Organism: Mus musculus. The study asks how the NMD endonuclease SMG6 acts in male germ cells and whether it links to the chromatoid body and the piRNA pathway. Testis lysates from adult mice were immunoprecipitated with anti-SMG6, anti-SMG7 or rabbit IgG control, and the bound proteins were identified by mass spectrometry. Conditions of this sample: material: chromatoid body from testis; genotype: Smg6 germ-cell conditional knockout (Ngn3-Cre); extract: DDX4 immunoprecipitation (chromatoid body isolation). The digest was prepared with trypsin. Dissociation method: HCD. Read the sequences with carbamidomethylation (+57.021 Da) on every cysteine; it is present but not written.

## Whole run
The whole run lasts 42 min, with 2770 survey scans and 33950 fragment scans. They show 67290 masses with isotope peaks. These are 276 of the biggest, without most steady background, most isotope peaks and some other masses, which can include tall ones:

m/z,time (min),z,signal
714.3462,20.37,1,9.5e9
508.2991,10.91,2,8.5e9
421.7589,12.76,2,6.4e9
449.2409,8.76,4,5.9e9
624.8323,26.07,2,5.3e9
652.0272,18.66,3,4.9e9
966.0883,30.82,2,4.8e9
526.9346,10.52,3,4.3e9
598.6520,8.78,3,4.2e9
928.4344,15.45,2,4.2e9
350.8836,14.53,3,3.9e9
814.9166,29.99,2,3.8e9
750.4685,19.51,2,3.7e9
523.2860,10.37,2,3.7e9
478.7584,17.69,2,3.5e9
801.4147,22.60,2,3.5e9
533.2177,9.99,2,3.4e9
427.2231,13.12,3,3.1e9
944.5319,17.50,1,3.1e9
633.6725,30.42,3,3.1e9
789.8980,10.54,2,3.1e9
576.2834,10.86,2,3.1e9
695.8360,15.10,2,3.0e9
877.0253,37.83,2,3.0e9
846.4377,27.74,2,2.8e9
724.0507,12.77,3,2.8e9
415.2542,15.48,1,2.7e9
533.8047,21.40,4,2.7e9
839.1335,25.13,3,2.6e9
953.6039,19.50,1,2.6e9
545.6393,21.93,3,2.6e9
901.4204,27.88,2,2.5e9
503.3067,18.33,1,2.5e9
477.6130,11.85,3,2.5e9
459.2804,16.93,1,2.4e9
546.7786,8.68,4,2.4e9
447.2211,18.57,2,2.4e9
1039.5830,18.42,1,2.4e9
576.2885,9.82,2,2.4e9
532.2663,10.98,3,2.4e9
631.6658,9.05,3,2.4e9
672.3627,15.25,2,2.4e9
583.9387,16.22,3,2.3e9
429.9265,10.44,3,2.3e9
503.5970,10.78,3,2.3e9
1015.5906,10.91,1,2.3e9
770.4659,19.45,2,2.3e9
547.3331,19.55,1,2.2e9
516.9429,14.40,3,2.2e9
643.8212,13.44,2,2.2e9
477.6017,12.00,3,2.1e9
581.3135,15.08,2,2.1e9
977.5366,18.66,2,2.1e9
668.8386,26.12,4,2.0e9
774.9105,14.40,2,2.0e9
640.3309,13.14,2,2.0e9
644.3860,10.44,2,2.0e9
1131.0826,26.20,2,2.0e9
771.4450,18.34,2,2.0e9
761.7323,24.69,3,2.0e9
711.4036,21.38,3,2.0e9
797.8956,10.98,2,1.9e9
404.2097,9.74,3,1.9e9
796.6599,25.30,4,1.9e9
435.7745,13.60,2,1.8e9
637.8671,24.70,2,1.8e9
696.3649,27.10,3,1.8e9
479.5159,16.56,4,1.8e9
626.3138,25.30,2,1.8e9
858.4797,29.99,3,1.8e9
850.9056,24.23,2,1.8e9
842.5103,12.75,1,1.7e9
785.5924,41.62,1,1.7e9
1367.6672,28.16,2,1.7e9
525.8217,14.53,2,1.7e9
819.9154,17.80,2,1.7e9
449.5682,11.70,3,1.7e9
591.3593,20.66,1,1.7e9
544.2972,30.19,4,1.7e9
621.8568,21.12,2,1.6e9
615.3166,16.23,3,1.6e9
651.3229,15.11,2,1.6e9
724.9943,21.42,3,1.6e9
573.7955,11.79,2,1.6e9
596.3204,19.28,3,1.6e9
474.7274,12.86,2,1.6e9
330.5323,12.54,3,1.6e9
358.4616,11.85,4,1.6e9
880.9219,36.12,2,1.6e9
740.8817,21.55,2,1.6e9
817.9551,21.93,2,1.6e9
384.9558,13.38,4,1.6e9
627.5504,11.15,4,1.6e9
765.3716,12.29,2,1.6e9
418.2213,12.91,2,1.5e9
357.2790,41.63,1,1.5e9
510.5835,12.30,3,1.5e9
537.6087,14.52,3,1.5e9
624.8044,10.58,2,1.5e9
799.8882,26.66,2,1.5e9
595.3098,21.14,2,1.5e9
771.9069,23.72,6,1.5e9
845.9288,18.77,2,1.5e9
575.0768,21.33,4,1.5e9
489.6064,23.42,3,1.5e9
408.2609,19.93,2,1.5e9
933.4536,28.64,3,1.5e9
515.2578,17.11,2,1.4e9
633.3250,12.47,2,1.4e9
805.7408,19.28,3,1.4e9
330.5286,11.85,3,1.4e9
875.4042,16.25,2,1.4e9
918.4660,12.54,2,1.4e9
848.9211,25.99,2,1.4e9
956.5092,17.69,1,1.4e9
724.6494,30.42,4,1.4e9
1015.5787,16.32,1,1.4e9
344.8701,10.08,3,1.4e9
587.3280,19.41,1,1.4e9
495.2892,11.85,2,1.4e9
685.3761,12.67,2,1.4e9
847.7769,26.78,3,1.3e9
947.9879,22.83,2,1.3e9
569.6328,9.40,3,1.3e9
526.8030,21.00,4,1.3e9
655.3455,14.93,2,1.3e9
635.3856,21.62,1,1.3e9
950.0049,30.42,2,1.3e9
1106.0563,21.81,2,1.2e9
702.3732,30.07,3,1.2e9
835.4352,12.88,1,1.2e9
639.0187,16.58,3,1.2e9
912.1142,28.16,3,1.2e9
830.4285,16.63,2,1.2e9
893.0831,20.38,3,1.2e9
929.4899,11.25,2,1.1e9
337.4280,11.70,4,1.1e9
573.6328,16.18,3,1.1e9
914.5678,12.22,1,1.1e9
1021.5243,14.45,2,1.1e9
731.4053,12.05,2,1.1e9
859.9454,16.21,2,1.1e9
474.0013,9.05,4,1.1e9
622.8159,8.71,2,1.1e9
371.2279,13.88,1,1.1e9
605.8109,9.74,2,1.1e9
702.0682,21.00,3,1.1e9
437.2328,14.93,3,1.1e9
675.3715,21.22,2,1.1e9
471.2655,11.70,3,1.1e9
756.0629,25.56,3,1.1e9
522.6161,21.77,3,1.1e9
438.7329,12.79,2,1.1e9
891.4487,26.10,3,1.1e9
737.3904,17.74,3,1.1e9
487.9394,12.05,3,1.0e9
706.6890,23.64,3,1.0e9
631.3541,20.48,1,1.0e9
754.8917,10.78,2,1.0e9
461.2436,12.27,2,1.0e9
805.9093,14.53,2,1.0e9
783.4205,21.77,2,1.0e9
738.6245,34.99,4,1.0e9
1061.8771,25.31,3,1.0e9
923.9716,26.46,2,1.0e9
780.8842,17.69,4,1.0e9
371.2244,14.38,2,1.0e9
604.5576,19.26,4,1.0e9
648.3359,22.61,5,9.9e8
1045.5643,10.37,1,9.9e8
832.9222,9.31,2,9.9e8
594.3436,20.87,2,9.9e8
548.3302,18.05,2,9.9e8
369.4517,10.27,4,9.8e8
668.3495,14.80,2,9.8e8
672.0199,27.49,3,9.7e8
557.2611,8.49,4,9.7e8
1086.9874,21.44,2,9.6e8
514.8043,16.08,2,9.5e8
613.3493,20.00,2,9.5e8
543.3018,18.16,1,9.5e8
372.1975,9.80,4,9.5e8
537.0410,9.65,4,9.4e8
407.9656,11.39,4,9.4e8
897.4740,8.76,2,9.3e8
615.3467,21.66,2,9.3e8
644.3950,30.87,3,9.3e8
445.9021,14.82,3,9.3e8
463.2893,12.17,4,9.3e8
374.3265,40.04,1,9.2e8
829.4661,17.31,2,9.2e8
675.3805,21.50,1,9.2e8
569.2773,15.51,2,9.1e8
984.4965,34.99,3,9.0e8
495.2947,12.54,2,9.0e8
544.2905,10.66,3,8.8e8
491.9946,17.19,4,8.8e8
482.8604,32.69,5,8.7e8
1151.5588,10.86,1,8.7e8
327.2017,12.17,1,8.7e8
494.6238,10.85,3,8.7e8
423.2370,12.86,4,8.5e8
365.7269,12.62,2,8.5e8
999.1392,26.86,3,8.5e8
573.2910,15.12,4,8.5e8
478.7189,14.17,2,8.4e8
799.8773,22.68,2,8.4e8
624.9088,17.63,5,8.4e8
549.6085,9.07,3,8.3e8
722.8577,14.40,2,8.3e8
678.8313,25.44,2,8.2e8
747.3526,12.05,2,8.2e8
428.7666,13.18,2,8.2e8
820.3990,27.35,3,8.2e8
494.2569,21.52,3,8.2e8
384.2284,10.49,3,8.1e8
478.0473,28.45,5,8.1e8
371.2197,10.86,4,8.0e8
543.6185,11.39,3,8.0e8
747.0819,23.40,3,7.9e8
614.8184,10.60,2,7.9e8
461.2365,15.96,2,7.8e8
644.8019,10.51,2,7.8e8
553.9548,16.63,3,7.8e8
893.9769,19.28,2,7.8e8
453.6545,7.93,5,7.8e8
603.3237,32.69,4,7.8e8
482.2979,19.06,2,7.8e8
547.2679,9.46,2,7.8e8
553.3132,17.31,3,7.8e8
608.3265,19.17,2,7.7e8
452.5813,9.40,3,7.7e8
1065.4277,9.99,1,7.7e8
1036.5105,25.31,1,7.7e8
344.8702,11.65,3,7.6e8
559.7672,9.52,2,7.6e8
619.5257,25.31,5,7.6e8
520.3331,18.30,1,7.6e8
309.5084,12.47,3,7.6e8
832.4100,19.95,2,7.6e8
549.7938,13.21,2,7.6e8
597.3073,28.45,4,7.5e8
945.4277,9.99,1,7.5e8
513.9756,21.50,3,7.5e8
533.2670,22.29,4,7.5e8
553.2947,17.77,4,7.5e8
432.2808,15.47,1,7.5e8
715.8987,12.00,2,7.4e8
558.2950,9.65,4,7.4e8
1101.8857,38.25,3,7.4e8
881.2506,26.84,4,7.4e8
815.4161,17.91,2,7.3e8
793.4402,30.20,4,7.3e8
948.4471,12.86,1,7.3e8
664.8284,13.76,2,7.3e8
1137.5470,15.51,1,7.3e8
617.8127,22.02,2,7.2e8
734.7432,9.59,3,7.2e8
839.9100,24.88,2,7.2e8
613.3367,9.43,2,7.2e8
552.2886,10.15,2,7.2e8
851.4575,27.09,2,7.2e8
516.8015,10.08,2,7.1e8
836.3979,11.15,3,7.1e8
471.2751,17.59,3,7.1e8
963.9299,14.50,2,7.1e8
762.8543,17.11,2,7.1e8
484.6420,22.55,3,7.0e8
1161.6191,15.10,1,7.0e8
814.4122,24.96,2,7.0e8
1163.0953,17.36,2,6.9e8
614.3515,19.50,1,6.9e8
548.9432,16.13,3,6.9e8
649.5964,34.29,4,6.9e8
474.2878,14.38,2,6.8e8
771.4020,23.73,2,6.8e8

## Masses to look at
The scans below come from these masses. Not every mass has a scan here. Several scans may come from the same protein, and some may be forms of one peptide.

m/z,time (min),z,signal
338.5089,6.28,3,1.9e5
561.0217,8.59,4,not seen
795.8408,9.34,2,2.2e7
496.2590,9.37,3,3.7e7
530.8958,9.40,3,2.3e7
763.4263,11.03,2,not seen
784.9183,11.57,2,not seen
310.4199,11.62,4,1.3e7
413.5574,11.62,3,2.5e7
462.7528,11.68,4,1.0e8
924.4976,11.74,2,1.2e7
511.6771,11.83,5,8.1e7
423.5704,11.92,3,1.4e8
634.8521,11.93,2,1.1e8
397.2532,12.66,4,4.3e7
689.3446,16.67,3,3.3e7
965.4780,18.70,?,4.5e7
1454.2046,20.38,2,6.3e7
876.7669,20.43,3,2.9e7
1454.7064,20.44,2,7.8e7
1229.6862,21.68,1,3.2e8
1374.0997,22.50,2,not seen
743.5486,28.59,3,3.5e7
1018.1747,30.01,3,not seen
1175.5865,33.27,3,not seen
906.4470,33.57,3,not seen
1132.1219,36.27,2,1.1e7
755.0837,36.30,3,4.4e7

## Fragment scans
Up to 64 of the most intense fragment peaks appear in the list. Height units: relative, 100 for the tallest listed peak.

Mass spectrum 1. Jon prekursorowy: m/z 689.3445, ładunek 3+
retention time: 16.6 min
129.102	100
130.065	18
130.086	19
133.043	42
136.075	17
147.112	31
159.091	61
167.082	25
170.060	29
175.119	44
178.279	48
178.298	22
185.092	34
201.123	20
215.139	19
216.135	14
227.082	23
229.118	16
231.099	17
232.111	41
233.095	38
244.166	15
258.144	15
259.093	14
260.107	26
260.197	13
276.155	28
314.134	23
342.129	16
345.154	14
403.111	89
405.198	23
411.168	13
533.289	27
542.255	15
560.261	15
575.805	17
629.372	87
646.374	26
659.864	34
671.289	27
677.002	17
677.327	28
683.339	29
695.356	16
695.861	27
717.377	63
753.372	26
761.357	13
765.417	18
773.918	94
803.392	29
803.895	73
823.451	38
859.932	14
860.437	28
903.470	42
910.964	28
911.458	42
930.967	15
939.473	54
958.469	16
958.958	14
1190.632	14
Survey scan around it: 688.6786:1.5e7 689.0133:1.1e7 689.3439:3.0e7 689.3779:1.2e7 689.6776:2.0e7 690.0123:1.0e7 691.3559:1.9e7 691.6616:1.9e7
Interpretation: EMCVLDSSKEQLLKEEK, very high, 99%
Source protein: Synaptonemal complex central element protein 1 (Syce1, Q9D495)
Peak annotations: y1-H2O at 129.102; y2-NH3²⁺ at 130.065; y1-NH3 at 130.086; Imm-C(cam) at 133.043; y1 at 147.112; a2 at 233.095; y2-H2O at 258.144; y2 at 276.155; b3-H2O at 403.111; y3 at 405.198; y4 at 533.289; y5 at 646.374; y11²⁺ at 659.864; precursor-H2O³⁺ at 683.339; y12²⁺ at 717.377; y13²⁺ at 773.918; y14²⁺ at 823.451; y15²⁺ at 903.470

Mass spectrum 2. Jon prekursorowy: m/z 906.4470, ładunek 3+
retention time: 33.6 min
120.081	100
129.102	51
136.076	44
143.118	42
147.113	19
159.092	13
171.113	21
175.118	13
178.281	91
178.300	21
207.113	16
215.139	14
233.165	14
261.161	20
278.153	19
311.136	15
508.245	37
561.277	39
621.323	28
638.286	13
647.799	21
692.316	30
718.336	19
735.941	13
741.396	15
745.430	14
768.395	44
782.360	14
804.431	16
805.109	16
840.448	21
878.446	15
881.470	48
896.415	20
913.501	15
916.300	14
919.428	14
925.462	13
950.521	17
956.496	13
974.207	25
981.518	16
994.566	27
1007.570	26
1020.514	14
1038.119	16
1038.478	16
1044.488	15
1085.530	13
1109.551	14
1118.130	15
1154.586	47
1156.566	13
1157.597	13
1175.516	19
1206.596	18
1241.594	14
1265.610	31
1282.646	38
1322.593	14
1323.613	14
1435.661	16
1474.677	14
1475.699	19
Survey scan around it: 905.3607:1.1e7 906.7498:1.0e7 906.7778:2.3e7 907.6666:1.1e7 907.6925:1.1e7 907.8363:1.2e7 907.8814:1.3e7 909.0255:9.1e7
Interpretation: AVSENHKDYMFLQCILFITEMK, very high, 99%
Source protein: Serine/threonine-protein phosphatase 2A activator (Ptpa, P58389)
Peak annotations: Imm-F at 120.081; y1-H2O at 129.102; Imm-Y at 136.076; a2 at 143.118; y1 at 147.113; b2 at 171.113; internal-IT at 215.139; internal-FL-CO at 233.165; internal-FL at 261.161; y2 at 278.153; b6-NH3²⁺ at 311.136; y4 at 508.245; y5 at 621.323; b6 at 638.286; b12²⁺ at 718.336; y6 at 768.395; b13²⁺ at 782.360; y7 at 881.470; y8 at 994.566; b9 at 1044.488; y9 at 1154.586; b10 at 1175.516; y10-NH3 at 1265.610; y10 at 1282.646; b11 at 1322.593; b12 at 1435.661

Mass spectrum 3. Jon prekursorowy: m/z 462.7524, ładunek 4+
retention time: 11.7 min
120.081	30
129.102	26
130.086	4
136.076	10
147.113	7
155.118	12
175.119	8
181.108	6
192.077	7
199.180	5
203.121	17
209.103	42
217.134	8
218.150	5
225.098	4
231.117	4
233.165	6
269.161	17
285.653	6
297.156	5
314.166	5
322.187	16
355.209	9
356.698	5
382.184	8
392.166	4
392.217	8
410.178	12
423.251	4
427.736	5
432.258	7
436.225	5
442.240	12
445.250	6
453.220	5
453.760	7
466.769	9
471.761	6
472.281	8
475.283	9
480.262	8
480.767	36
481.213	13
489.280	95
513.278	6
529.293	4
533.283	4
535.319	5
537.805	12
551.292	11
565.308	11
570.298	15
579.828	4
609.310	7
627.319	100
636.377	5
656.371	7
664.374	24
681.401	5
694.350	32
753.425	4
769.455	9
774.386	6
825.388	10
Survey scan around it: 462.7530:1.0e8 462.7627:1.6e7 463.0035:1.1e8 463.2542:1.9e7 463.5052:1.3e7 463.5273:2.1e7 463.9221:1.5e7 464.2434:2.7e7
Interpretation: AHLGTALKANPFGGASHAK, very high, 99%
Source protein: Small ribosomal subunit protein uS12 (Rps23, P62267)
Peak annotations: Imm-F at 120.081; y1-H2O at 129.102; y1-NH3 at 130.086; y1 at 147.113; a2 at 181.108; b2 at 209.103; y2 at 218.150; internal-SH at 225.098; y6²⁺ at 285.653; y7²⁺ at 314.166; b3 at 322.187; y3 at 355.209; b9-H2O²⁺ at 423.251; b9²⁺ at 432.258; y9²⁺ at 436.225; y4 at 442.240; b10-NH3²⁺ at 480.767; b10²⁺ at 489.280; y5 at 513.278; b11-NH3²⁺ at 529.293; b6-H2O at 533.283; b11²⁺ at 537.805; b6 at 551.292; y6 at 570.298; y7-H2O at 609.310; y7 at 627.319; b7 at 664.374; y8 at 774.386

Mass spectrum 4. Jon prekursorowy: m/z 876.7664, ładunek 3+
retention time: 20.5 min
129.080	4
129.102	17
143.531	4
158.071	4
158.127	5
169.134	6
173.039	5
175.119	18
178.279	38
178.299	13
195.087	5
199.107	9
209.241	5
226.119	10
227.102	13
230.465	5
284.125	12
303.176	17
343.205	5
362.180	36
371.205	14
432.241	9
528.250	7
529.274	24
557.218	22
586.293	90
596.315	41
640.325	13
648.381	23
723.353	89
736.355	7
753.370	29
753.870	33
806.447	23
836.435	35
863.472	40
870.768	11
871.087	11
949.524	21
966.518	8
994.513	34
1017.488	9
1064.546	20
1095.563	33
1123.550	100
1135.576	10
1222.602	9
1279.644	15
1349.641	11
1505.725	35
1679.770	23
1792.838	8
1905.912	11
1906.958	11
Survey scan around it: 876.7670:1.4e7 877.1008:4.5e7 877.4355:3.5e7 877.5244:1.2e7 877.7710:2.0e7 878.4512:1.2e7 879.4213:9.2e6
Interpretation: [+42.0106]-ATRPQPLGMEPEGSADLLHGPEGAR, very high, 99%
Source protein: Synaptonemal complex central element protein 1 (Syce1, Q9D495)
Peak annotations: y1 at 175.119; internal-HG at 195.087; internal-EP-CO at 199.107; b4-NH3²⁺ at 226.119; internal-EP at 227.102; internal-PEG at 284.125; y3 at 303.176; a3 at 343.205; y7²⁺ at 362.180; b3 at 371.205; b8²⁺ at 432.241; internal-PLGME at 528.250; y5 at 529.274; internal-PEGSAD at 557.218; y6 at 586.293; b5 at 596.315; y13²⁺ at 640.325; y7 at 723.353; y15²⁺ at 753.370; y15²⁺ M+1 at 753.870; b7 at 806.447; y8 at 836.435; b8 at 863.472; precursor-H2O³⁺ at 870.768; precursor-NH3³⁺ at 871.087; y9 at 949.524; a9 at 966.518; b9 at 994.513; y10 at 1064.546; a10 at 1095.563; b10 at 1123.550; y11 at 1135.576; y12 at 1222.602; y13 at 1279.644; b12 at 1349.641; y15 at 1505.725; b16 at 1679.770; b17 at 1792.838; b18 at 1905.912

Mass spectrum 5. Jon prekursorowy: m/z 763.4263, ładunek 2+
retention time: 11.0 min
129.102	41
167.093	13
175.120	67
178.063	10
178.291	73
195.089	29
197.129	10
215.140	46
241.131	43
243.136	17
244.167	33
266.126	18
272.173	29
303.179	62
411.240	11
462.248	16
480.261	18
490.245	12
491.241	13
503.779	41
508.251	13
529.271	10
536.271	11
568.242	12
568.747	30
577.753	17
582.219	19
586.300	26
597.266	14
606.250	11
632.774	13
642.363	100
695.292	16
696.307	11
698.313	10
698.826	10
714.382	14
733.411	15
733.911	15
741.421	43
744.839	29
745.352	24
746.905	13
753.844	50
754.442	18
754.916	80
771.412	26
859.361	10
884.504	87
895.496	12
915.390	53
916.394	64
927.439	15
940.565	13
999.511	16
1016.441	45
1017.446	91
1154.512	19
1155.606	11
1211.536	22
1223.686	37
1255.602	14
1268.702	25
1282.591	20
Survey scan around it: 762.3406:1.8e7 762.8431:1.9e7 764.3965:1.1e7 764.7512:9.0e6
Interpretation: TRLGVDIGKGPEQR, very high, 99%
Source protein: ADP/ATP translocase 4 (Slc25a31, Q3V132)
Peak annotations: y1 at 175.120; b2-NH3 at 241.131; y2 at 303.179; b4-NH3 at 411.240; y4 at 529.271; y5 at 586.300; b6 at 642.363; y6 at 714.382; precursor-NH3²⁺ at 754.916; y7 at 771.412; y8 at 884.504; b9 at 940.565; y9 at 999.511; y11 at 1155.606; b12 at 1223.686; y12 at 1268.702
Likely also present: ELAGHTGYLSCCR (2+), giving b2 at 243.136; b5 at 508.251; y4 at 582.219; y7 at 915.390; y8 at 1016.441

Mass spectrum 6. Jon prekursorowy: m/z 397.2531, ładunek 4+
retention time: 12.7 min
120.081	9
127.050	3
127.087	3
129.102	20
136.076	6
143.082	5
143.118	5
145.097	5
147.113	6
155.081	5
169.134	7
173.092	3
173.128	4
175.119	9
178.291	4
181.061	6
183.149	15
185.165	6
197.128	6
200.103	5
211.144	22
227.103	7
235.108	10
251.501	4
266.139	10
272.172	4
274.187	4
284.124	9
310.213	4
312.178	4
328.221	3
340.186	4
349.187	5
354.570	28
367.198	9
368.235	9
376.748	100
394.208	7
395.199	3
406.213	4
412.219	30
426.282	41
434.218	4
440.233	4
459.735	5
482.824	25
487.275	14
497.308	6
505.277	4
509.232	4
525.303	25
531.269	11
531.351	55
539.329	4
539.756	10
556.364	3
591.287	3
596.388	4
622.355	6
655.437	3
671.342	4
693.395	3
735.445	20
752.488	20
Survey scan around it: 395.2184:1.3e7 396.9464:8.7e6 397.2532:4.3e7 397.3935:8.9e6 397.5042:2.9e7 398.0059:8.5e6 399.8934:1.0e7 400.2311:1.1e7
Interpretation: KGPELPLVPVKRPR, very high, 99%
Source protein: U5 small nuclear ribonucleoprotein 40 kDa protein (Snrnp40, Q6PE01)
Peak annotations: internal-GP-CO at 127.087; internal-GP at 155.081; internal-VP-CO at 169.134; y1 at 175.119; internal-LP-CO at 183.149; internal-VP at 197.128; internal-LP at 211.144; internal-PE at 227.103; y6³⁺ at 251.501; y2 at 272.172; internal-GPE at 284.124; internal-PLV at 310.213; y5²⁺ at 328.221; internal-PEL at 340.186; y9³⁺ at 354.570; y6-NH3²⁺ at 368.235; y6²⁺ at 376.748; b4-H2O at 394.208; b4 at 412.219; y7²⁺ at 426.282; y8²⁺ at 482.824; a5 at 497.308; b5 at 525.303; y9²⁺ at 531.351; y4 at 556.364; b6 at 622.355; y5 at 655.437; b7 at 735.445; y6 at 752.488

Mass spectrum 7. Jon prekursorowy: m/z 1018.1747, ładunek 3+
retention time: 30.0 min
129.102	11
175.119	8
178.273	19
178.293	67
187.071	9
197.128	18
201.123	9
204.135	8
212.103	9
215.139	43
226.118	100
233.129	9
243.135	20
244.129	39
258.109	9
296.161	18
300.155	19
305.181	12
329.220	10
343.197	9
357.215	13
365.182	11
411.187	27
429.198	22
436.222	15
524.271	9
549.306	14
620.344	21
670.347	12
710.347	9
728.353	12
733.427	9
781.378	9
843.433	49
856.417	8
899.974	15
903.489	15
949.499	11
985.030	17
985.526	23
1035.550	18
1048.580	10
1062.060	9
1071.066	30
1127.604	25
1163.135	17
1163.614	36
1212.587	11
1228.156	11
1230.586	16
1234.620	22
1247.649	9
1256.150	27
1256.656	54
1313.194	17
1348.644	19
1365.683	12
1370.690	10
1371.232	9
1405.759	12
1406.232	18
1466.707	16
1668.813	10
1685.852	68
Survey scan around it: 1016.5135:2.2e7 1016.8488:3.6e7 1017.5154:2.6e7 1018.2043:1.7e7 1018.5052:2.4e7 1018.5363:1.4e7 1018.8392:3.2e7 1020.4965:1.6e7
Interpretation: GSVLPNSDKKADCTITMADSDLLALMTGK, high, 90%
Source protein: Sterol carrier protein 2 (Scp2, P32020)
Peak annotations: y1-H2O at 129.102; y2 at 204.135; b3-H2O at 226.118; b3 at 244.129; y3 at 305.181; a4 at 329.220; b4 at 357.215; y4 at 436.222; y5 at 549.306; y6 at 620.344; internal-PNSDKK at 670.347; b14-H2O²⁺ at 728.353; y7 at 733.427; y10 at 1048.580; y11 at 1163.614; y12 at 1234.620; y25²⁺ at 1348.644; y13 at 1365.683; y14 at 1466.707

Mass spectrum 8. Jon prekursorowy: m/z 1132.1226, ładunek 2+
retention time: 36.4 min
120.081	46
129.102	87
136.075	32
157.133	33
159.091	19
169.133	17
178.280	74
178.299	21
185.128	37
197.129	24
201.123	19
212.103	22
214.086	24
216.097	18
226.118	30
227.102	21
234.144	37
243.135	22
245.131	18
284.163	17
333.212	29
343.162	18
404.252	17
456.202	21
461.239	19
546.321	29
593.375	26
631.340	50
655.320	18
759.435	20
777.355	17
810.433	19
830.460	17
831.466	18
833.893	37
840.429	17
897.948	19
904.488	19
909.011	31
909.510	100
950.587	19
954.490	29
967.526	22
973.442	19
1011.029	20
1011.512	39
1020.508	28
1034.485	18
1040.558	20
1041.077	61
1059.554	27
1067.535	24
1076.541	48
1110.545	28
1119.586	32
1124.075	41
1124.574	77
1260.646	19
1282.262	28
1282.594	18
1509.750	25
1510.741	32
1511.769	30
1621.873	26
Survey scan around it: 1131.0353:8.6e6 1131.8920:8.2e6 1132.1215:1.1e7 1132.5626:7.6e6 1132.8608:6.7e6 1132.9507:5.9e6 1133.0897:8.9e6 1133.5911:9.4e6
Interpretation: ALFDPVSFSKDLLAGGVAAAVSK, high, 90%
Source protein: ADP/ATP translocase 4 (Slc25a31, Q3V132)
Peak annotations: Imm-F at 120.081; y1-H2O at 129.102; a2 at 157.133; b2 at 185.128; y2 at 234.144; y3 at 333.212; y4 at 404.252; y6 at 546.321; y9 at 759.435; y19²⁺ at 909.011

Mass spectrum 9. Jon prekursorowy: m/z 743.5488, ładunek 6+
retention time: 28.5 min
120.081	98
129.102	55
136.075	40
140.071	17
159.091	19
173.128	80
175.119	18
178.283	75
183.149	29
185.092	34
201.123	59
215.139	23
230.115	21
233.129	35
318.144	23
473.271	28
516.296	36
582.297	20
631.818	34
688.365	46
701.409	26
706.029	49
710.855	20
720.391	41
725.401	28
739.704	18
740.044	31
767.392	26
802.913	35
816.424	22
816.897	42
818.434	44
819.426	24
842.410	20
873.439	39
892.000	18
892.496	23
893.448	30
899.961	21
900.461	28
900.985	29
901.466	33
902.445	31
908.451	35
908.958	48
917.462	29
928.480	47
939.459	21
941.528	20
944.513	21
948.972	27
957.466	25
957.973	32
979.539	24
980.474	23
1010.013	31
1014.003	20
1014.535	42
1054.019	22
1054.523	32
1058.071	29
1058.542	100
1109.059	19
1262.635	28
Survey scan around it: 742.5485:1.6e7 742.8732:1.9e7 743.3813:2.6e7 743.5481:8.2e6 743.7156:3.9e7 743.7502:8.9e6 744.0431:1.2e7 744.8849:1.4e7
Interpretation: QTPLTCSGHTRPVVDLAFSGITPYGYFLISACKDGKPMLR selected as M+2, high, 90%
Source protein: Serine-threonine kinase receptor-associated protein (Strap, Q9Z1Z2)
Peak annotations: Imm-F at 120.081; Imm-Y at 136.075; internal-IS-CO at 173.128; y1 at 175.119; internal-IS at 201.123; internal-LT at 215.139; b2 at 230.115; internal-PYG at 318.144; y4 at 516.296; y11²⁺ at 631.818; y12²⁺ at 688.365; y6 at 701.409; y18³⁺ at 706.029; y19³⁺ at 739.704; y19³⁺ M+1 at 740.044; y7 at 816.424; b15-NH3²⁺ at 816.897; y14²⁺ at 818.434; b16-NH3²⁺ at 873.439; y15²⁺ at 899.961; y15²⁺ M+1 at 900.461; b17-H2O²⁺ at 908.451; b17-NH3²⁺ at 908.958; b17²⁺ at 917.462; y16²⁺ at 928.480; y17²⁺ at 1010.013; b20-H2O²⁺ at 1054.019; b20-NH3²⁺ at 1054.523; y18²⁺ at 1058.542; y19²⁺ at 1109.059; y11 at 1262.635

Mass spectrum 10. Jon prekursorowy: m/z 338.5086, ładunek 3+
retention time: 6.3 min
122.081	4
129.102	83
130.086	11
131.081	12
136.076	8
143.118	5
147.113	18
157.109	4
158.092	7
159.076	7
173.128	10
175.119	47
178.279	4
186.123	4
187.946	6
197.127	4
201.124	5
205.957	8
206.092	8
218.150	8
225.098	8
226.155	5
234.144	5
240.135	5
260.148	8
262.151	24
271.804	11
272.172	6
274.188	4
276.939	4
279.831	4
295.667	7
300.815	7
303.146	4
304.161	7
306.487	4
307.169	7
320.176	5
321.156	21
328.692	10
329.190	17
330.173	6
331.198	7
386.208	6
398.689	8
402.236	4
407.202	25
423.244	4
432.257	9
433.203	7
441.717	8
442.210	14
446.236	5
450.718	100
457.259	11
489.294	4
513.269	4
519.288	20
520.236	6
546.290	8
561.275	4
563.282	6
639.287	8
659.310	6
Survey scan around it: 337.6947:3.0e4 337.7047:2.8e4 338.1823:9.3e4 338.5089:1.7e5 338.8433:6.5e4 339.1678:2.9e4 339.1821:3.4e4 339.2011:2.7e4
Interpretation: LSHREESR, very high, 98%
Source protein: Ras-related protein Rab-18 (Rab18, P35293)
Peak annotations: y1-H2O at 157.109; y1-NH3 at 158.092; a2 at 173.128; y1 at 175.119; b2 at 201.124; y2 at 262.151; y6³⁺ at 271.804; y7³⁺ at 300.815; y6-NH3²⁺ at 398.689; y6²⁺ at 407.202; y7-H2O²⁺ at 441.717; y7²⁺ at 450.718; y4 at 520.236; y5-NH3 at 659.310

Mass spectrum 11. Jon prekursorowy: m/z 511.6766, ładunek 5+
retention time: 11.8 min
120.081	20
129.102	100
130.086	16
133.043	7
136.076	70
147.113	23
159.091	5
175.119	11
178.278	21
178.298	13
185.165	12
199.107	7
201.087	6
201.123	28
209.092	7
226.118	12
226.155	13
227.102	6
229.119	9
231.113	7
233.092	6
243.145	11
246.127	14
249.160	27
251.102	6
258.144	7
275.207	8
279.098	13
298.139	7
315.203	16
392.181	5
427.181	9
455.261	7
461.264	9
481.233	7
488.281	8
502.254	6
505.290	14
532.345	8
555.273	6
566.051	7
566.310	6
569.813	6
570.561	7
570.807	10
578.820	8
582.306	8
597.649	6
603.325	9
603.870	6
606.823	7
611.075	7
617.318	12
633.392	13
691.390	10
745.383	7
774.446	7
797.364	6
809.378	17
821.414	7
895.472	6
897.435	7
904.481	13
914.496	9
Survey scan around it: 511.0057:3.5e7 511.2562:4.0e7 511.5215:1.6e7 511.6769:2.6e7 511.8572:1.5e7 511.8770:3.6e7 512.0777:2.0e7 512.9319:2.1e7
Interpretation: IYDLNKPEAEPKEISGHTSGIKK, high, 90%
Source protein: Serine-threonine kinase receptor-associated protein (Strap, Q9Z1Z2)
Peak annotations: y1-H2O at 129.102; y1-NH3 at 130.086; Imm-Y at 136.076; y1 at 147.113; a2 at 249.160; internal-ISG at 258.144; y2 at 275.207; internal-PEA at 298.139; b3 at 392.181; internal-PEAE at 427.181; y13³⁺ at 461.264; y10-H2O²⁺ at 505.290; y5 at 532.345; y11-H2O²⁺ at 569.813; y11²⁺ at 578.820; y17³⁺ at 603.325; y6 at 633.392; y13²⁺ at 691.390; y17-H2O²⁺ at 895.472; y17²⁺ at 904.481; y9 at 914.496

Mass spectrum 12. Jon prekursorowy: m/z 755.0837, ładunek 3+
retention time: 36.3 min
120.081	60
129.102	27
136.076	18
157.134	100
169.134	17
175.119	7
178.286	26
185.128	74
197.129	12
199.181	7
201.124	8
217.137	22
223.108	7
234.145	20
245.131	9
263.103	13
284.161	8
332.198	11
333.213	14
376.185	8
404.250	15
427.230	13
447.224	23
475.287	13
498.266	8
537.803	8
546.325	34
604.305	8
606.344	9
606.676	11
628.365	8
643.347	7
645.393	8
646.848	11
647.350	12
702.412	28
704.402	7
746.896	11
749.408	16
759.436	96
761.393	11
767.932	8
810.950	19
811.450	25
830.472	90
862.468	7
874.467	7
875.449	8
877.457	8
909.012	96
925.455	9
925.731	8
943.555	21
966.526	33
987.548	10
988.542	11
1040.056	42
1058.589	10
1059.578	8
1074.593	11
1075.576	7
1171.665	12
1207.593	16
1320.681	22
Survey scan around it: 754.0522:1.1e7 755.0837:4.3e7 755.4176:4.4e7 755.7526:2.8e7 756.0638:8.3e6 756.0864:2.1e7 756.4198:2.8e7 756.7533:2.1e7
Same neutral mass as scan 8, in a different charge state and at about the same time. Recurring here: scan 8's b2, y2, y3, y4, y6, y9 and y19²⁺.
Interpretation: ALFDPVSFSKDLLAGGVAAAVSK, very high, 99%
Source protein: ADP/ATP translocase 4 (Slc25a31, Q3V132)
Peak annotations: Imm-F at 120.081; y1-H2O at 129.102; a2 at 157.134; internal-PV-CO at 169.134; b2 at 185.128; internal-PV at 197.129; y2 at 234.145; internal-FD at 263.103; internal-PVS at 284.161; b3 at 332.198; y3 at 333.213; internal-LFD at 376.185; y4 at 404.250; b4 at 447.224; y5 at 475.287; y6 at 546.325; b11²⁺ at 604.305; y7-NH3 at 628.365; b6 at 643.347; y7 at 645.393; y8 at 702.412; precursor-NH3³⁺ at 749.408; y9 at 759.436; y17²⁺ at 810.950; y17²⁺ M+1 at 811.450; y10 at 830.472; y19²⁺ at 909.012; y11 at 943.555; y20²⁺ at 966.526; y21²⁺ at 1040.056; y13 at 1171.665; b11 at 1207.593; b12 at 1320.681

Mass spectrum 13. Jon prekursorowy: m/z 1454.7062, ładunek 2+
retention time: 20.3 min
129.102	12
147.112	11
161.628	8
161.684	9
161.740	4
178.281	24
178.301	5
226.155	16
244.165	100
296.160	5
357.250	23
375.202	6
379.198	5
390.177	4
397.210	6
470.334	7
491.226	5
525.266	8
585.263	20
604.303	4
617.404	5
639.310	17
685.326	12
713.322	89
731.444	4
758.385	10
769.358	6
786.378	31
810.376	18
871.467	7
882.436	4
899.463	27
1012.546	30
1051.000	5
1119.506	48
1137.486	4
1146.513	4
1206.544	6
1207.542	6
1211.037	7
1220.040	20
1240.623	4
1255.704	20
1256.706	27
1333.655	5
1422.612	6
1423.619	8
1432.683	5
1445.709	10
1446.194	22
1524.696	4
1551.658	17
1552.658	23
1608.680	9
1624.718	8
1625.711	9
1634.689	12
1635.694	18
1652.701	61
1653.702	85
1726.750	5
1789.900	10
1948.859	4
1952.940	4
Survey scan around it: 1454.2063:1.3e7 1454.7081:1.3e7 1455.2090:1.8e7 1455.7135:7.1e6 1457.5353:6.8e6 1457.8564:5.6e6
Interpretation: no reliable match

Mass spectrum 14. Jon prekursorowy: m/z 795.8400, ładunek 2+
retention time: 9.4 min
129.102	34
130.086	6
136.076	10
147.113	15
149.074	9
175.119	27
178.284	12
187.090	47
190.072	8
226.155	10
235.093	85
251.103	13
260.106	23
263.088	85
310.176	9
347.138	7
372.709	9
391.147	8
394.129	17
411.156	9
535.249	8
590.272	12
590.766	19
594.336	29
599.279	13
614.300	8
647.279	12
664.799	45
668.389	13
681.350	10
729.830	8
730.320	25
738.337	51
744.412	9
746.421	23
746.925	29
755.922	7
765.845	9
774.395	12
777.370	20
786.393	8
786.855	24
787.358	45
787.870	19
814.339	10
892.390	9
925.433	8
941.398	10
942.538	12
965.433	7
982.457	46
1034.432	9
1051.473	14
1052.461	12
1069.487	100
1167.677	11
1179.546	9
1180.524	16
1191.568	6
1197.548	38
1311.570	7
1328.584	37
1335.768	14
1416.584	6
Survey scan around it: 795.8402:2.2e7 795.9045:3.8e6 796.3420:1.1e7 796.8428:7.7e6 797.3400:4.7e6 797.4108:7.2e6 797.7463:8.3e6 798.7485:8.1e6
Interpretation: MMMQSGESDRQYK, very high, 99%
Source protein: ADP/ATP translocase 4 (Slc25a31, Q3V132)
Peak annotations: y1-H2O at 129.102; y1-NH3 at 130.086; Imm-Y at 136.076; y1 at 147.113; a2 at 235.093; internal-MQ at 260.106; b2 at 263.088; y2 at 310.176; internal-MQS at 347.138; internal-MMQ at 391.147; b3 at 394.129; y9²⁺ at 535.249; y10-H2O²⁺ at 590.272; y10-NH3²⁺ at 590.766; y4 at 594.336; y10²⁺ at 599.279; y11²⁺ at 664.799; y12²⁺ at 730.320; y7 at 925.433; y8-NH3 at 965.433; y8 at 982.457; y9-H2O at 1051.473; y9-NH3 at 1052.461; y9 at 1069.487; y10-H2O at 1179.546; y10-NH3 at 1180.524; y10 at 1197.548; y11-NH3 at 1311.570; y11 at 1328.584

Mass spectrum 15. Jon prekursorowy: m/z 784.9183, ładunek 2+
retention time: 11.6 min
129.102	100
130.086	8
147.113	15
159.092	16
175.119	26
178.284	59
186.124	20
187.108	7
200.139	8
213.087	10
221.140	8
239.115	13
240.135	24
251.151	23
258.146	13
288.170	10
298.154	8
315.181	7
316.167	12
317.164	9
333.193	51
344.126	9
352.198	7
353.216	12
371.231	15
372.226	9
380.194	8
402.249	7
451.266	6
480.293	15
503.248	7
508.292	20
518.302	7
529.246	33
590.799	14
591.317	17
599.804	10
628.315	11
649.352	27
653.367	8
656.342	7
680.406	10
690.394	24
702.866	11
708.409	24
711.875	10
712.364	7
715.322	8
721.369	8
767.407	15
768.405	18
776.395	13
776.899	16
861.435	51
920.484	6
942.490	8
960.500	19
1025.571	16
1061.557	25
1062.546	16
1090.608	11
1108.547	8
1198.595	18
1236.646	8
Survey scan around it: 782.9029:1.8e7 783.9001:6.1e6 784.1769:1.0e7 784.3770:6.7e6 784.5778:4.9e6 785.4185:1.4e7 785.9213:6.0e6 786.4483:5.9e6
Interpretation: KEIHTVPDMGKWK, very high, 99%
Source protein: Serine/threonine-protein phosphatase 2A activator (Ptpa, P58389)
Peak annotations: y1-H2O at 129.102; y1-NH3 at 130.086; y1 at 147.113; Imm-W at 159.092; internal-GK at 186.124; internal-PD at 213.087; internal-HT at 239.115; b2-H2O at 240.135; internal-IH at 251.151; b2 at 258.146; y2-H2O at 315.181; y2-NH3 at 316.167; internal-MGK at 317.164; y2 at 333.193; internal-PDM at 344.126; internal-IHT at 352.198; b3-H2O at 353.216; b3 at 371.231; internal-EIH at 380.194; internal-IHTV at 451.266; a4 at 480.293; internal-MGKW at 503.248; b4 at 508.292; y4 at 518.302; internal-PDMGK at 529.246; y10-H2O²⁺ at 590.799; b5-H2O at 591.317; y10²⁺ at 599.804; y5 at 649.352; y11²⁺ at 656.342; b6-H2O at 690.394; b12-H2O²⁺ at 702.866; b6 at 708.409; b12²⁺ at 711.875; y12-NH3²⁺ at 712.364; internal-PDMGKW at 715.322; precursor-NH3²⁺ at 776.395; precursor-NH3²⁺ M+1 at 776.899; y7 at 861.435; b8 at 920.484; y8-H2O at 942.490; y8 at 960.500; y9 at 1061.557; b10 at 1108.547; y10 at 1198.595; b11 at 1236.646

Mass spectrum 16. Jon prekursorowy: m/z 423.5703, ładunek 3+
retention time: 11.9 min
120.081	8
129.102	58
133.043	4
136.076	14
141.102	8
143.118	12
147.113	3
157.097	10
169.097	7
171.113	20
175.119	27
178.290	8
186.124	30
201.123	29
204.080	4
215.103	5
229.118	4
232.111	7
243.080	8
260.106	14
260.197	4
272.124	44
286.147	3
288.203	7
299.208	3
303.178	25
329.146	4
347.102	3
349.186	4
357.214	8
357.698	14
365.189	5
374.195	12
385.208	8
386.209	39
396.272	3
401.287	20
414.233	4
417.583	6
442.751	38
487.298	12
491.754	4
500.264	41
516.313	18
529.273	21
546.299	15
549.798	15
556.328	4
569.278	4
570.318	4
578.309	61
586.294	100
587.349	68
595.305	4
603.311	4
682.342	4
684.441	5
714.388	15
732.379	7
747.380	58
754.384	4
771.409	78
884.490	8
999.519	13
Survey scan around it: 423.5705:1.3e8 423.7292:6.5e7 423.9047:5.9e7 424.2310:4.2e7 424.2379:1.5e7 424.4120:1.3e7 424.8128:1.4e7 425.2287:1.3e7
Compared with scan 5, this peptide measures about 257.15 Da lighter. The peaks in common include that scan's y1, y2, y4, y5, y6, y7, y8 and y9. Shifted by that mass: scan 5's b6 to 385.208 (b4 here).
Interpretation: LGVDIGKGPEQR, very high, 99%
Source protein: ADP/ATP translocase 4 (Slc25a31, Q3V132)
Peak annotations: internal-GV-CO at 129.102; a2 at 143.118; internal-GV at 157.097; b2 at 171.113; y1 at 175.119; internal-GK at 186.124; internal-DI-CO at 201.123; internal-VD at 215.103; internal-DI at 229.118; internal-GVD at 272.124; y2-NH3 at 286.147; internal-IGK at 299.208; y2 at 303.178; y6-NH3²⁺ at 349.186; a4 at 357.214; y6²⁺ at 357.698; b4 at 385.208; y7²⁺ at 386.209; internal-DIGK at 414.233; y8²⁺ at 442.751; y9-NH3²⁺ at 491.754; y9²⁺ at 500.264; y4 at 529.273; y10²⁺ at 549.798; y11²⁺ at 578.309; y5 at 586.294; y6 at 714.388; y7-NH3 at 754.384; y7 at 771.409; y8 at 884.490; y9 at 999.519

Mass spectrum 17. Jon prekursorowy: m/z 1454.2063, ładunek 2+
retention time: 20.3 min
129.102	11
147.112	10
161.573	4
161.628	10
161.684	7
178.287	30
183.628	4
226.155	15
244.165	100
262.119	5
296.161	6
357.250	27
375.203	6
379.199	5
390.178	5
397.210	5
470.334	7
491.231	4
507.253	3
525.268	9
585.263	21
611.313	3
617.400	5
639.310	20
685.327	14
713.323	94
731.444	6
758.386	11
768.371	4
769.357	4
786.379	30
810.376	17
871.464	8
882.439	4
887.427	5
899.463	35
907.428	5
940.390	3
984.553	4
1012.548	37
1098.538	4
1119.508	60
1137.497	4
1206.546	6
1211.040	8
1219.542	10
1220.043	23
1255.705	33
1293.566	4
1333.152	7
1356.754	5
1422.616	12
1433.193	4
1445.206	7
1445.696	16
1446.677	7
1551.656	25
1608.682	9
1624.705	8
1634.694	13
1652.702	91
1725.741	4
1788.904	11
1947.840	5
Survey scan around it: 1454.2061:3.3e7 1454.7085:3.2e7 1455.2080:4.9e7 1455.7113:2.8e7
Interpretation: [+42.0106]-AEGERQPPPDSSEETPPTTQNFIIPK, very high, 99%
Source protein: Serine/threonine-protein phosphatase 2A activator (Ptpa, P58389)
Peak annotations: y1-H2O at 129.102; y1 at 147.112; y2-H2O at 226.155; y2 at 244.165; internal-NF at 262.119; internal-TPP at 296.161; y3 at 357.250; internal-NFI at 375.203; internal-QNF at 390.178; internal-TPPT at 397.210; y4 at 470.334; internal-PPTTQ at 525.268; b5 at 585.263; y5 at 617.400; internal-PPTTQN at 639.310; a6 at 685.327; b6 at 713.323; y6 at 731.444; b7 at 810.376; b8 at 907.428; b10 at 1119.508; b21-NH3²⁺ at 1137.497; b11 at 1206.546; b22²⁺ at 1219.542; b22²⁺ M+1 at 1220.043; y11 at 1255.705; b12 at 1293.566; y24²⁺ at 1333.152; y12 at 1356.754; b13 at 1422.616; precursor-H2O²⁺ at 1445.206; precursor-NH3²⁺ at 1445.696; b14 at 1551.656; a15 at 1624.705; b15-H2O at 1634.694; b15 at 1652.702; y16 at 1788.904

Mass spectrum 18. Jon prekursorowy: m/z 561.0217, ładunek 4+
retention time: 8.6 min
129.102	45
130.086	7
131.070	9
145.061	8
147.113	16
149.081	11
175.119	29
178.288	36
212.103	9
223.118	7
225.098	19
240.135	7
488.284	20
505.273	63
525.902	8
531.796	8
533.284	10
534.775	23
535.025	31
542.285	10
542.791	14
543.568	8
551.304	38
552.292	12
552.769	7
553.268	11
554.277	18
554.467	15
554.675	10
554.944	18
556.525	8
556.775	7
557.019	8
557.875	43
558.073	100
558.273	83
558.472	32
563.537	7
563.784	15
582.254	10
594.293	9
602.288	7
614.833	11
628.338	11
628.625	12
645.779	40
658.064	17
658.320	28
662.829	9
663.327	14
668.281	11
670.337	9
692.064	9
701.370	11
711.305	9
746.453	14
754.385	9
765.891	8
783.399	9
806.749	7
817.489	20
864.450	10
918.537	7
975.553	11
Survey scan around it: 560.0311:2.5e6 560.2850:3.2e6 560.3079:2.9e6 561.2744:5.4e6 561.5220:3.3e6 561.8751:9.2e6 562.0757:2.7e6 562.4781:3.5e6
Interpretation: SHLDEEEEQQKQKDLQEK, high, 90%
Source protein: Phosducin-like protein (Pdcl, Q9DBX2)
Peak annotations: y1-H2O at 129.102; y1-NH3 at 130.086; y1 at 147.113; b2 at 225.098; precursor-H2O⁴⁺ at 556.525; precursor-H2O⁴⁺ M+1 at 556.775; b5 at 582.254; y10-NH3²⁺ at 628.338; y11²⁺ at 701.370; y12²⁺ at 765.891

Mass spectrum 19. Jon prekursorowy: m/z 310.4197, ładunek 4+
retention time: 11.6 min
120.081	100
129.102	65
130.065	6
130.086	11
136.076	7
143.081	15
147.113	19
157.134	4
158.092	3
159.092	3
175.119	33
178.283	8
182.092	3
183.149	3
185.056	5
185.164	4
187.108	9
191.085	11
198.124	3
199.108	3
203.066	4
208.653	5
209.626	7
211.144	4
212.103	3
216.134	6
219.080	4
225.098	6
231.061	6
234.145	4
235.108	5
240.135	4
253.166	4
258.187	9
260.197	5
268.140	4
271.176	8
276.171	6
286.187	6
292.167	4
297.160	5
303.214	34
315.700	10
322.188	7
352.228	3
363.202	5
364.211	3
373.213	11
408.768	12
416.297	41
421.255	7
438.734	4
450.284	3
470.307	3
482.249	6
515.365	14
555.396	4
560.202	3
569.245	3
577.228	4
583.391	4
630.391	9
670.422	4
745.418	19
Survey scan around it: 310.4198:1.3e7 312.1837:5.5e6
Interpretation: FKSMDDVIKR, very high, 99%
Source protein: Aldehyde dehydrogenase, cytosolic 1 (Aldh1a7, O35945)
Peak annotations: Imm-F at 120.081; y1-NH3 at 158.092; y1 at 175.119; internal-SM-CO at 191.085; internal-KS-H2O at 198.124; internal-DD-CO at 203.066; y3²⁺ at 208.653; internal-KS at 216.134; internal-SM at 219.080; internal-DD at 231.061; y4²⁺ at 258.187; b2 at 276.171; y2-NH3 at 286.187; y2 at 303.214; y5²⁺ at 315.700; b3 at 363.202; y6-H2O²⁺ at 364.211; y6²⁺ at 373.213; y3 at 416.297; y7²⁺ at 438.734; y8²⁺ at 482.249; y4 at 515.365; y5 at 630.391; y6 at 745.418

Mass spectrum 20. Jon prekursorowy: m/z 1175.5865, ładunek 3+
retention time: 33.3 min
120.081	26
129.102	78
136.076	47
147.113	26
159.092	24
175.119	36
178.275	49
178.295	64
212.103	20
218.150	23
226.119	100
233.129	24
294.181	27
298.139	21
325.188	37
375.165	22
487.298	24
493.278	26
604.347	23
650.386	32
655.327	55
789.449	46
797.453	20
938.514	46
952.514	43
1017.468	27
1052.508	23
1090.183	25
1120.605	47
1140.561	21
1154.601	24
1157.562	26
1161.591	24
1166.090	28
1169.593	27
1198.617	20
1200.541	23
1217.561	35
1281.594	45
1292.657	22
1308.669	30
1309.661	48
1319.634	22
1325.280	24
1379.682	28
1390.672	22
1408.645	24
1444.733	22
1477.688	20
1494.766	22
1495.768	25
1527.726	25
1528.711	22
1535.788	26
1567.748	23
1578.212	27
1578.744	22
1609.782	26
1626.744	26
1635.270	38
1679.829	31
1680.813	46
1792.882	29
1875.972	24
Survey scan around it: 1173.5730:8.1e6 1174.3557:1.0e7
Interpretation: YYFYHGLSWPQLSYIAEDEDGKIVGYVLAK, low, 60%
Source protein: N-alpha-acetyltransferase 11 (Naa11, Q3UX61), if the peptide is right
Peak annotations: Imm-F at 120.081; y1-H2O at 129.102; Imm-Y at 136.076; y1 at 147.113; Imm-W at 159.092; y2 at 218.150; y6 at 650.386; y21²⁺ at 1154.601; precursor-H2O³⁺ at 1169.593; b9 at 1217.561; y26²⁺ at 1444.733; y14 at 1535.788; b29-H2O²⁺ at 1680.813

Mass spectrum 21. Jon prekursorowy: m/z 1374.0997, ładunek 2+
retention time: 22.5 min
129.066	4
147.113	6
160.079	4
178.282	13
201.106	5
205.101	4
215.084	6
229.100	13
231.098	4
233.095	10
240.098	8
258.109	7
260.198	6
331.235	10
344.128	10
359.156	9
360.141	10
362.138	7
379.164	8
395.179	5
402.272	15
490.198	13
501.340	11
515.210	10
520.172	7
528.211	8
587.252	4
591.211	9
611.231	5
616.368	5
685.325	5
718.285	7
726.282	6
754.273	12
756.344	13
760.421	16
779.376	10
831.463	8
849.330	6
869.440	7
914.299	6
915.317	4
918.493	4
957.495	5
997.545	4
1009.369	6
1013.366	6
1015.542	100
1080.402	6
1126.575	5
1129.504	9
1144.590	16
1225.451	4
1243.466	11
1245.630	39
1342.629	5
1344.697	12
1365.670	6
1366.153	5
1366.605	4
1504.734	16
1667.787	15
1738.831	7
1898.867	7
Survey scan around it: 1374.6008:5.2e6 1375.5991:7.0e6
Interpretation: MTEQPMMCAYCVTEPSAGSDVAAIK, very high, 99%
Source protein: Medium-chain specific acyl-CoA dehydrogenase, mitochondrial (Acadm, P45952)
Peak annotations: internal-AG at 129.066; y1 at 147.113; internal-PM-CO at 201.106; a2 at 205.101; b2-H2O at 215.084; internal-PM at 229.100; internal-TE at 231.098; b2 at 233.095; internal-EQ-H2O at 240.098; internal-EQ at 258.109; y2 at 260.198; y3 at 331.235; b3-H2O at 344.128; internal-TEQ at 359.156; internal-PMM at 360.141; b3 at 362.138; y4 at 402.272; b4 at 490.198; y5 at 501.340; internal-PSAGSD at 515.210; internal-PMMC at 520.172; b5 at 587.252; internal-PMMCA at 591.211; y6 at 616.368; b6 at 718.285; internal-PMMCAY at 754.273; y8 at 760.421; y9 at 831.463; b7 at 849.330; y10 at 918.493; y11-H2O at 997.545; b8 at 1009.369; y11 at 1015.542; b9 at 1080.402; y12-H2O at 1126.575; y21²⁺ at 1129.504; y12 at 1144.590; b10-H2O at 1225.451; b10 at 1243.466; y13 at 1245.630; y14 at 1344.697; y15 at 1504.734; y16 at 1667.787; y17 at 1738.831; y18 at 1898.867

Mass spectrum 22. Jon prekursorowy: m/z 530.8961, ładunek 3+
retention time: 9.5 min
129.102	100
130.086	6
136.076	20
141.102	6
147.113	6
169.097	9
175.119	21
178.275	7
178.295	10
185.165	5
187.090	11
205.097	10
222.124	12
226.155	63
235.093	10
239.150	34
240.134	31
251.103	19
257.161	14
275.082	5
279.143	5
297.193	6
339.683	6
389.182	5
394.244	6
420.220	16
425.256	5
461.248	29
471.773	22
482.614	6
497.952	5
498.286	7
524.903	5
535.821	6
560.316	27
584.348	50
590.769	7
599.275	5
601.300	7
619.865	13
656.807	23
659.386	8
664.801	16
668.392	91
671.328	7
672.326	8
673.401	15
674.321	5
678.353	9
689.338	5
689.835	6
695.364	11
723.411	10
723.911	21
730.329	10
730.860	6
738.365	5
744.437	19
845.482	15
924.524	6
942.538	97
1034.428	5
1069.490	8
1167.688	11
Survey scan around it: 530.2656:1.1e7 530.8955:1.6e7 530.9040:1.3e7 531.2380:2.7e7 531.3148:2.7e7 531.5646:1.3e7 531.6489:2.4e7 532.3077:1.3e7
The same neutral mass as scan 14, at another charge and at about the same time. Shared peaks include that scan's y1, y9, y10²⁺, y11²⁺ and y12²⁺.
Interpretation: MMMQSGESDRQYK, high, 90%
Source protein: ADP/ATP translocase 4 (Slc25a31, Q3V132)
Peak annotations: y1-H2O at 129.102; y1-NH3 at 130.086; Imm-Y at 136.076; y1 at 147.113; a2 at 235.093; y10-NH3²⁺ at 590.769; y10²⁺ at 599.275; y11²⁺ at 664.801; y12²⁺ at 730.329; y9 at 1069.490
Likely also present: KQPAPKPTALVTQGR (3+), giving y1 at 175.119; b2 at 257.161; y4 at 461.248; y5 at 560.316; y6 at 673.401; y7 at 744.437; y8 at 845.482; y9 at 942.538; y11 at 1167.688

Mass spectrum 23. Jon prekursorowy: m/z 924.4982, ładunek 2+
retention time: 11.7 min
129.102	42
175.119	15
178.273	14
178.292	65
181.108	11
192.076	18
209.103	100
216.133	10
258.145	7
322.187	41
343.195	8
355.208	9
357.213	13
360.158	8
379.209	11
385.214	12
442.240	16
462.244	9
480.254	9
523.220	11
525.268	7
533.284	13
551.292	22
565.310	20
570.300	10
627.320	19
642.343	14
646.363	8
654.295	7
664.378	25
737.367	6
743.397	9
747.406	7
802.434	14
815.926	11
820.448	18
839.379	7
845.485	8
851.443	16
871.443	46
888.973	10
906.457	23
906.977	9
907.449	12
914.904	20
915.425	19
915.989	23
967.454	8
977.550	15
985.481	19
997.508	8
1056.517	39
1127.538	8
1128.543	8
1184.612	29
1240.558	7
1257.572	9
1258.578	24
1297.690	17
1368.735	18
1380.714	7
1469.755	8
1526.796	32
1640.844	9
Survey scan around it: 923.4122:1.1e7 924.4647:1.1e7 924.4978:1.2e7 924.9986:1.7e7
The same neutral mass as scan 3, at another charge and at about the same time. Recurring here: scan 3's b2, b3, b6, b7, y3, y4, y6 and y7.
Interpretation: AHLGTALKANPFGGASHAK, very high, 99%
Source protein: Small ribosomal subunit protein uS12 (Rps23, P62267)
Peak annotations: y1-H2O at 129.102; a2 at 181.108; b2 at 209.103; b3 at 322.187; internal-LGTA at 343.195; y3 at 355.208; b4 at 379.209; y4 at 442.240; b5-H2O at 462.244; b5 at 480.254; b6-H2O at 533.284; b6 at 551.292; y6 at 570.300; y7 at 627.320; b7-H2O at 646.363; b7 at 664.378; b17²⁺ at 815.926; y17²⁺ at 820.448; b18²⁺ at 851.443; y9 at 871.443; y18²⁺ at 888.973; precursor-NH3²⁺ at 915.989; b10 at 977.550; y10 at 985.481; y11 at 1056.517; y12 at 1184.612; y13 at 1297.690; y14 at 1368.735; y16 at 1526.796

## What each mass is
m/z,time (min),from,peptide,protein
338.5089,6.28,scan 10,LSHREESR,Rab18
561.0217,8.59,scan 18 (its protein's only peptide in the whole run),SHLDEEEEQQKQKDLQEK,Pdcl (rests on one peptide)
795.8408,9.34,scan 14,MMMQSGESDRQYK,Slc25a31
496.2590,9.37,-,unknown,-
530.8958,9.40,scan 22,MMMQSGESDRQYK,Slc25a31
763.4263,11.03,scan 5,TRLGVDIGKGPEQR,Slc25a31
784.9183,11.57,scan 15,KEIHTVPDMGKWK,Ptpa
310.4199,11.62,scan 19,FKSMDDVIKR,Aldh1a7
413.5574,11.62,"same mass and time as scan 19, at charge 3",FKSMDDVIKR,Aldh1a7
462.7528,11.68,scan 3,AHLGTALKANPFGGASHAK,Rps23
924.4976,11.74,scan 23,AHLGTALKANPFGGASHAK,Rps23
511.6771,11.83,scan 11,IYDLNKPEAEPKEISGHTSGIKK,Strap
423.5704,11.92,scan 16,LGVDIGKGPEQR,Slc25a31
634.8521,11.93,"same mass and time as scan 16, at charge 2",LGVDIGKGPEQR,Slc25a31
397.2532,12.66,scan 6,KGPELPLVPVKRPR,Snrnp40
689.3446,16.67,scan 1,EMCVLDSSKEQLLKEEK,Syce1
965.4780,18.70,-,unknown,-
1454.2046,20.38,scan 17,[+42.0106]-AEGERQPPPDSSEETPPTTQNFIIPK,Ptpa
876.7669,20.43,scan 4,[+42.0106]-ATRPQPLGMEPEGSADLLHGPEGAR,Syce1
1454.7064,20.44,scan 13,unknown,-
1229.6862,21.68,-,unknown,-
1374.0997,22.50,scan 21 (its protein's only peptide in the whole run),MTEQPMMCAYCVTEPSAGSDVAAIK,Acadm (rests on one peptide)
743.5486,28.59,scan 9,QTPLTCSGHTRPVVDLAFSGITPYGYFLISACKDGKPMLR selected as M+2,Strap
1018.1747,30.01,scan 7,GSVLPNSDKKADCTITMADSDLLALMTGK,Scp2
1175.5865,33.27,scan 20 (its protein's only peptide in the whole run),YYFYHGLSWPQLSYIAEDEDGKIVGYVLAK (uncertain),"Naa11, if the peptide is right (rests on one peptide)"
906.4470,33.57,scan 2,AVSENHKDYMFLQCILFITEMK,Ptpa
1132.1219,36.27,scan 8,ALFDPVSFSKDLLAGGVAAAVSK,Slc25a31
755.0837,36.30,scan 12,ALFDPVSFSKDLLAGGVAAAVSK,Slc25a31

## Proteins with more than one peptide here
- Scans 1 and 4: 2 peptides of Synaptonemal complex central element protein 1 (Syce1, Q9D495). These scans cover residues 2-26 and 186-202 of its 329 residues.
- Scans 2, 15 and 17: 3 peptides of Serine/threonine-protein phosphatase 2A activator (Ptpa, P58389). These scans cover residues 2-40 and 243-264 of its 323 residues.
- Scans 5, 8, 12, 14, 16 and 22: 4 peptides of ADP/ATP translocase 4 (Slc25a31, Q3V132). These scans cover residues 14-36, 152-165 and 251-263 of its 320 residues.
- Scans 9 and 11: 2 peptides of Serine-threonine kinase receptor-associated protein (Strap, Q9Z1Z2). These scans cover residues 5-44 and 126-148 of its 350 residues.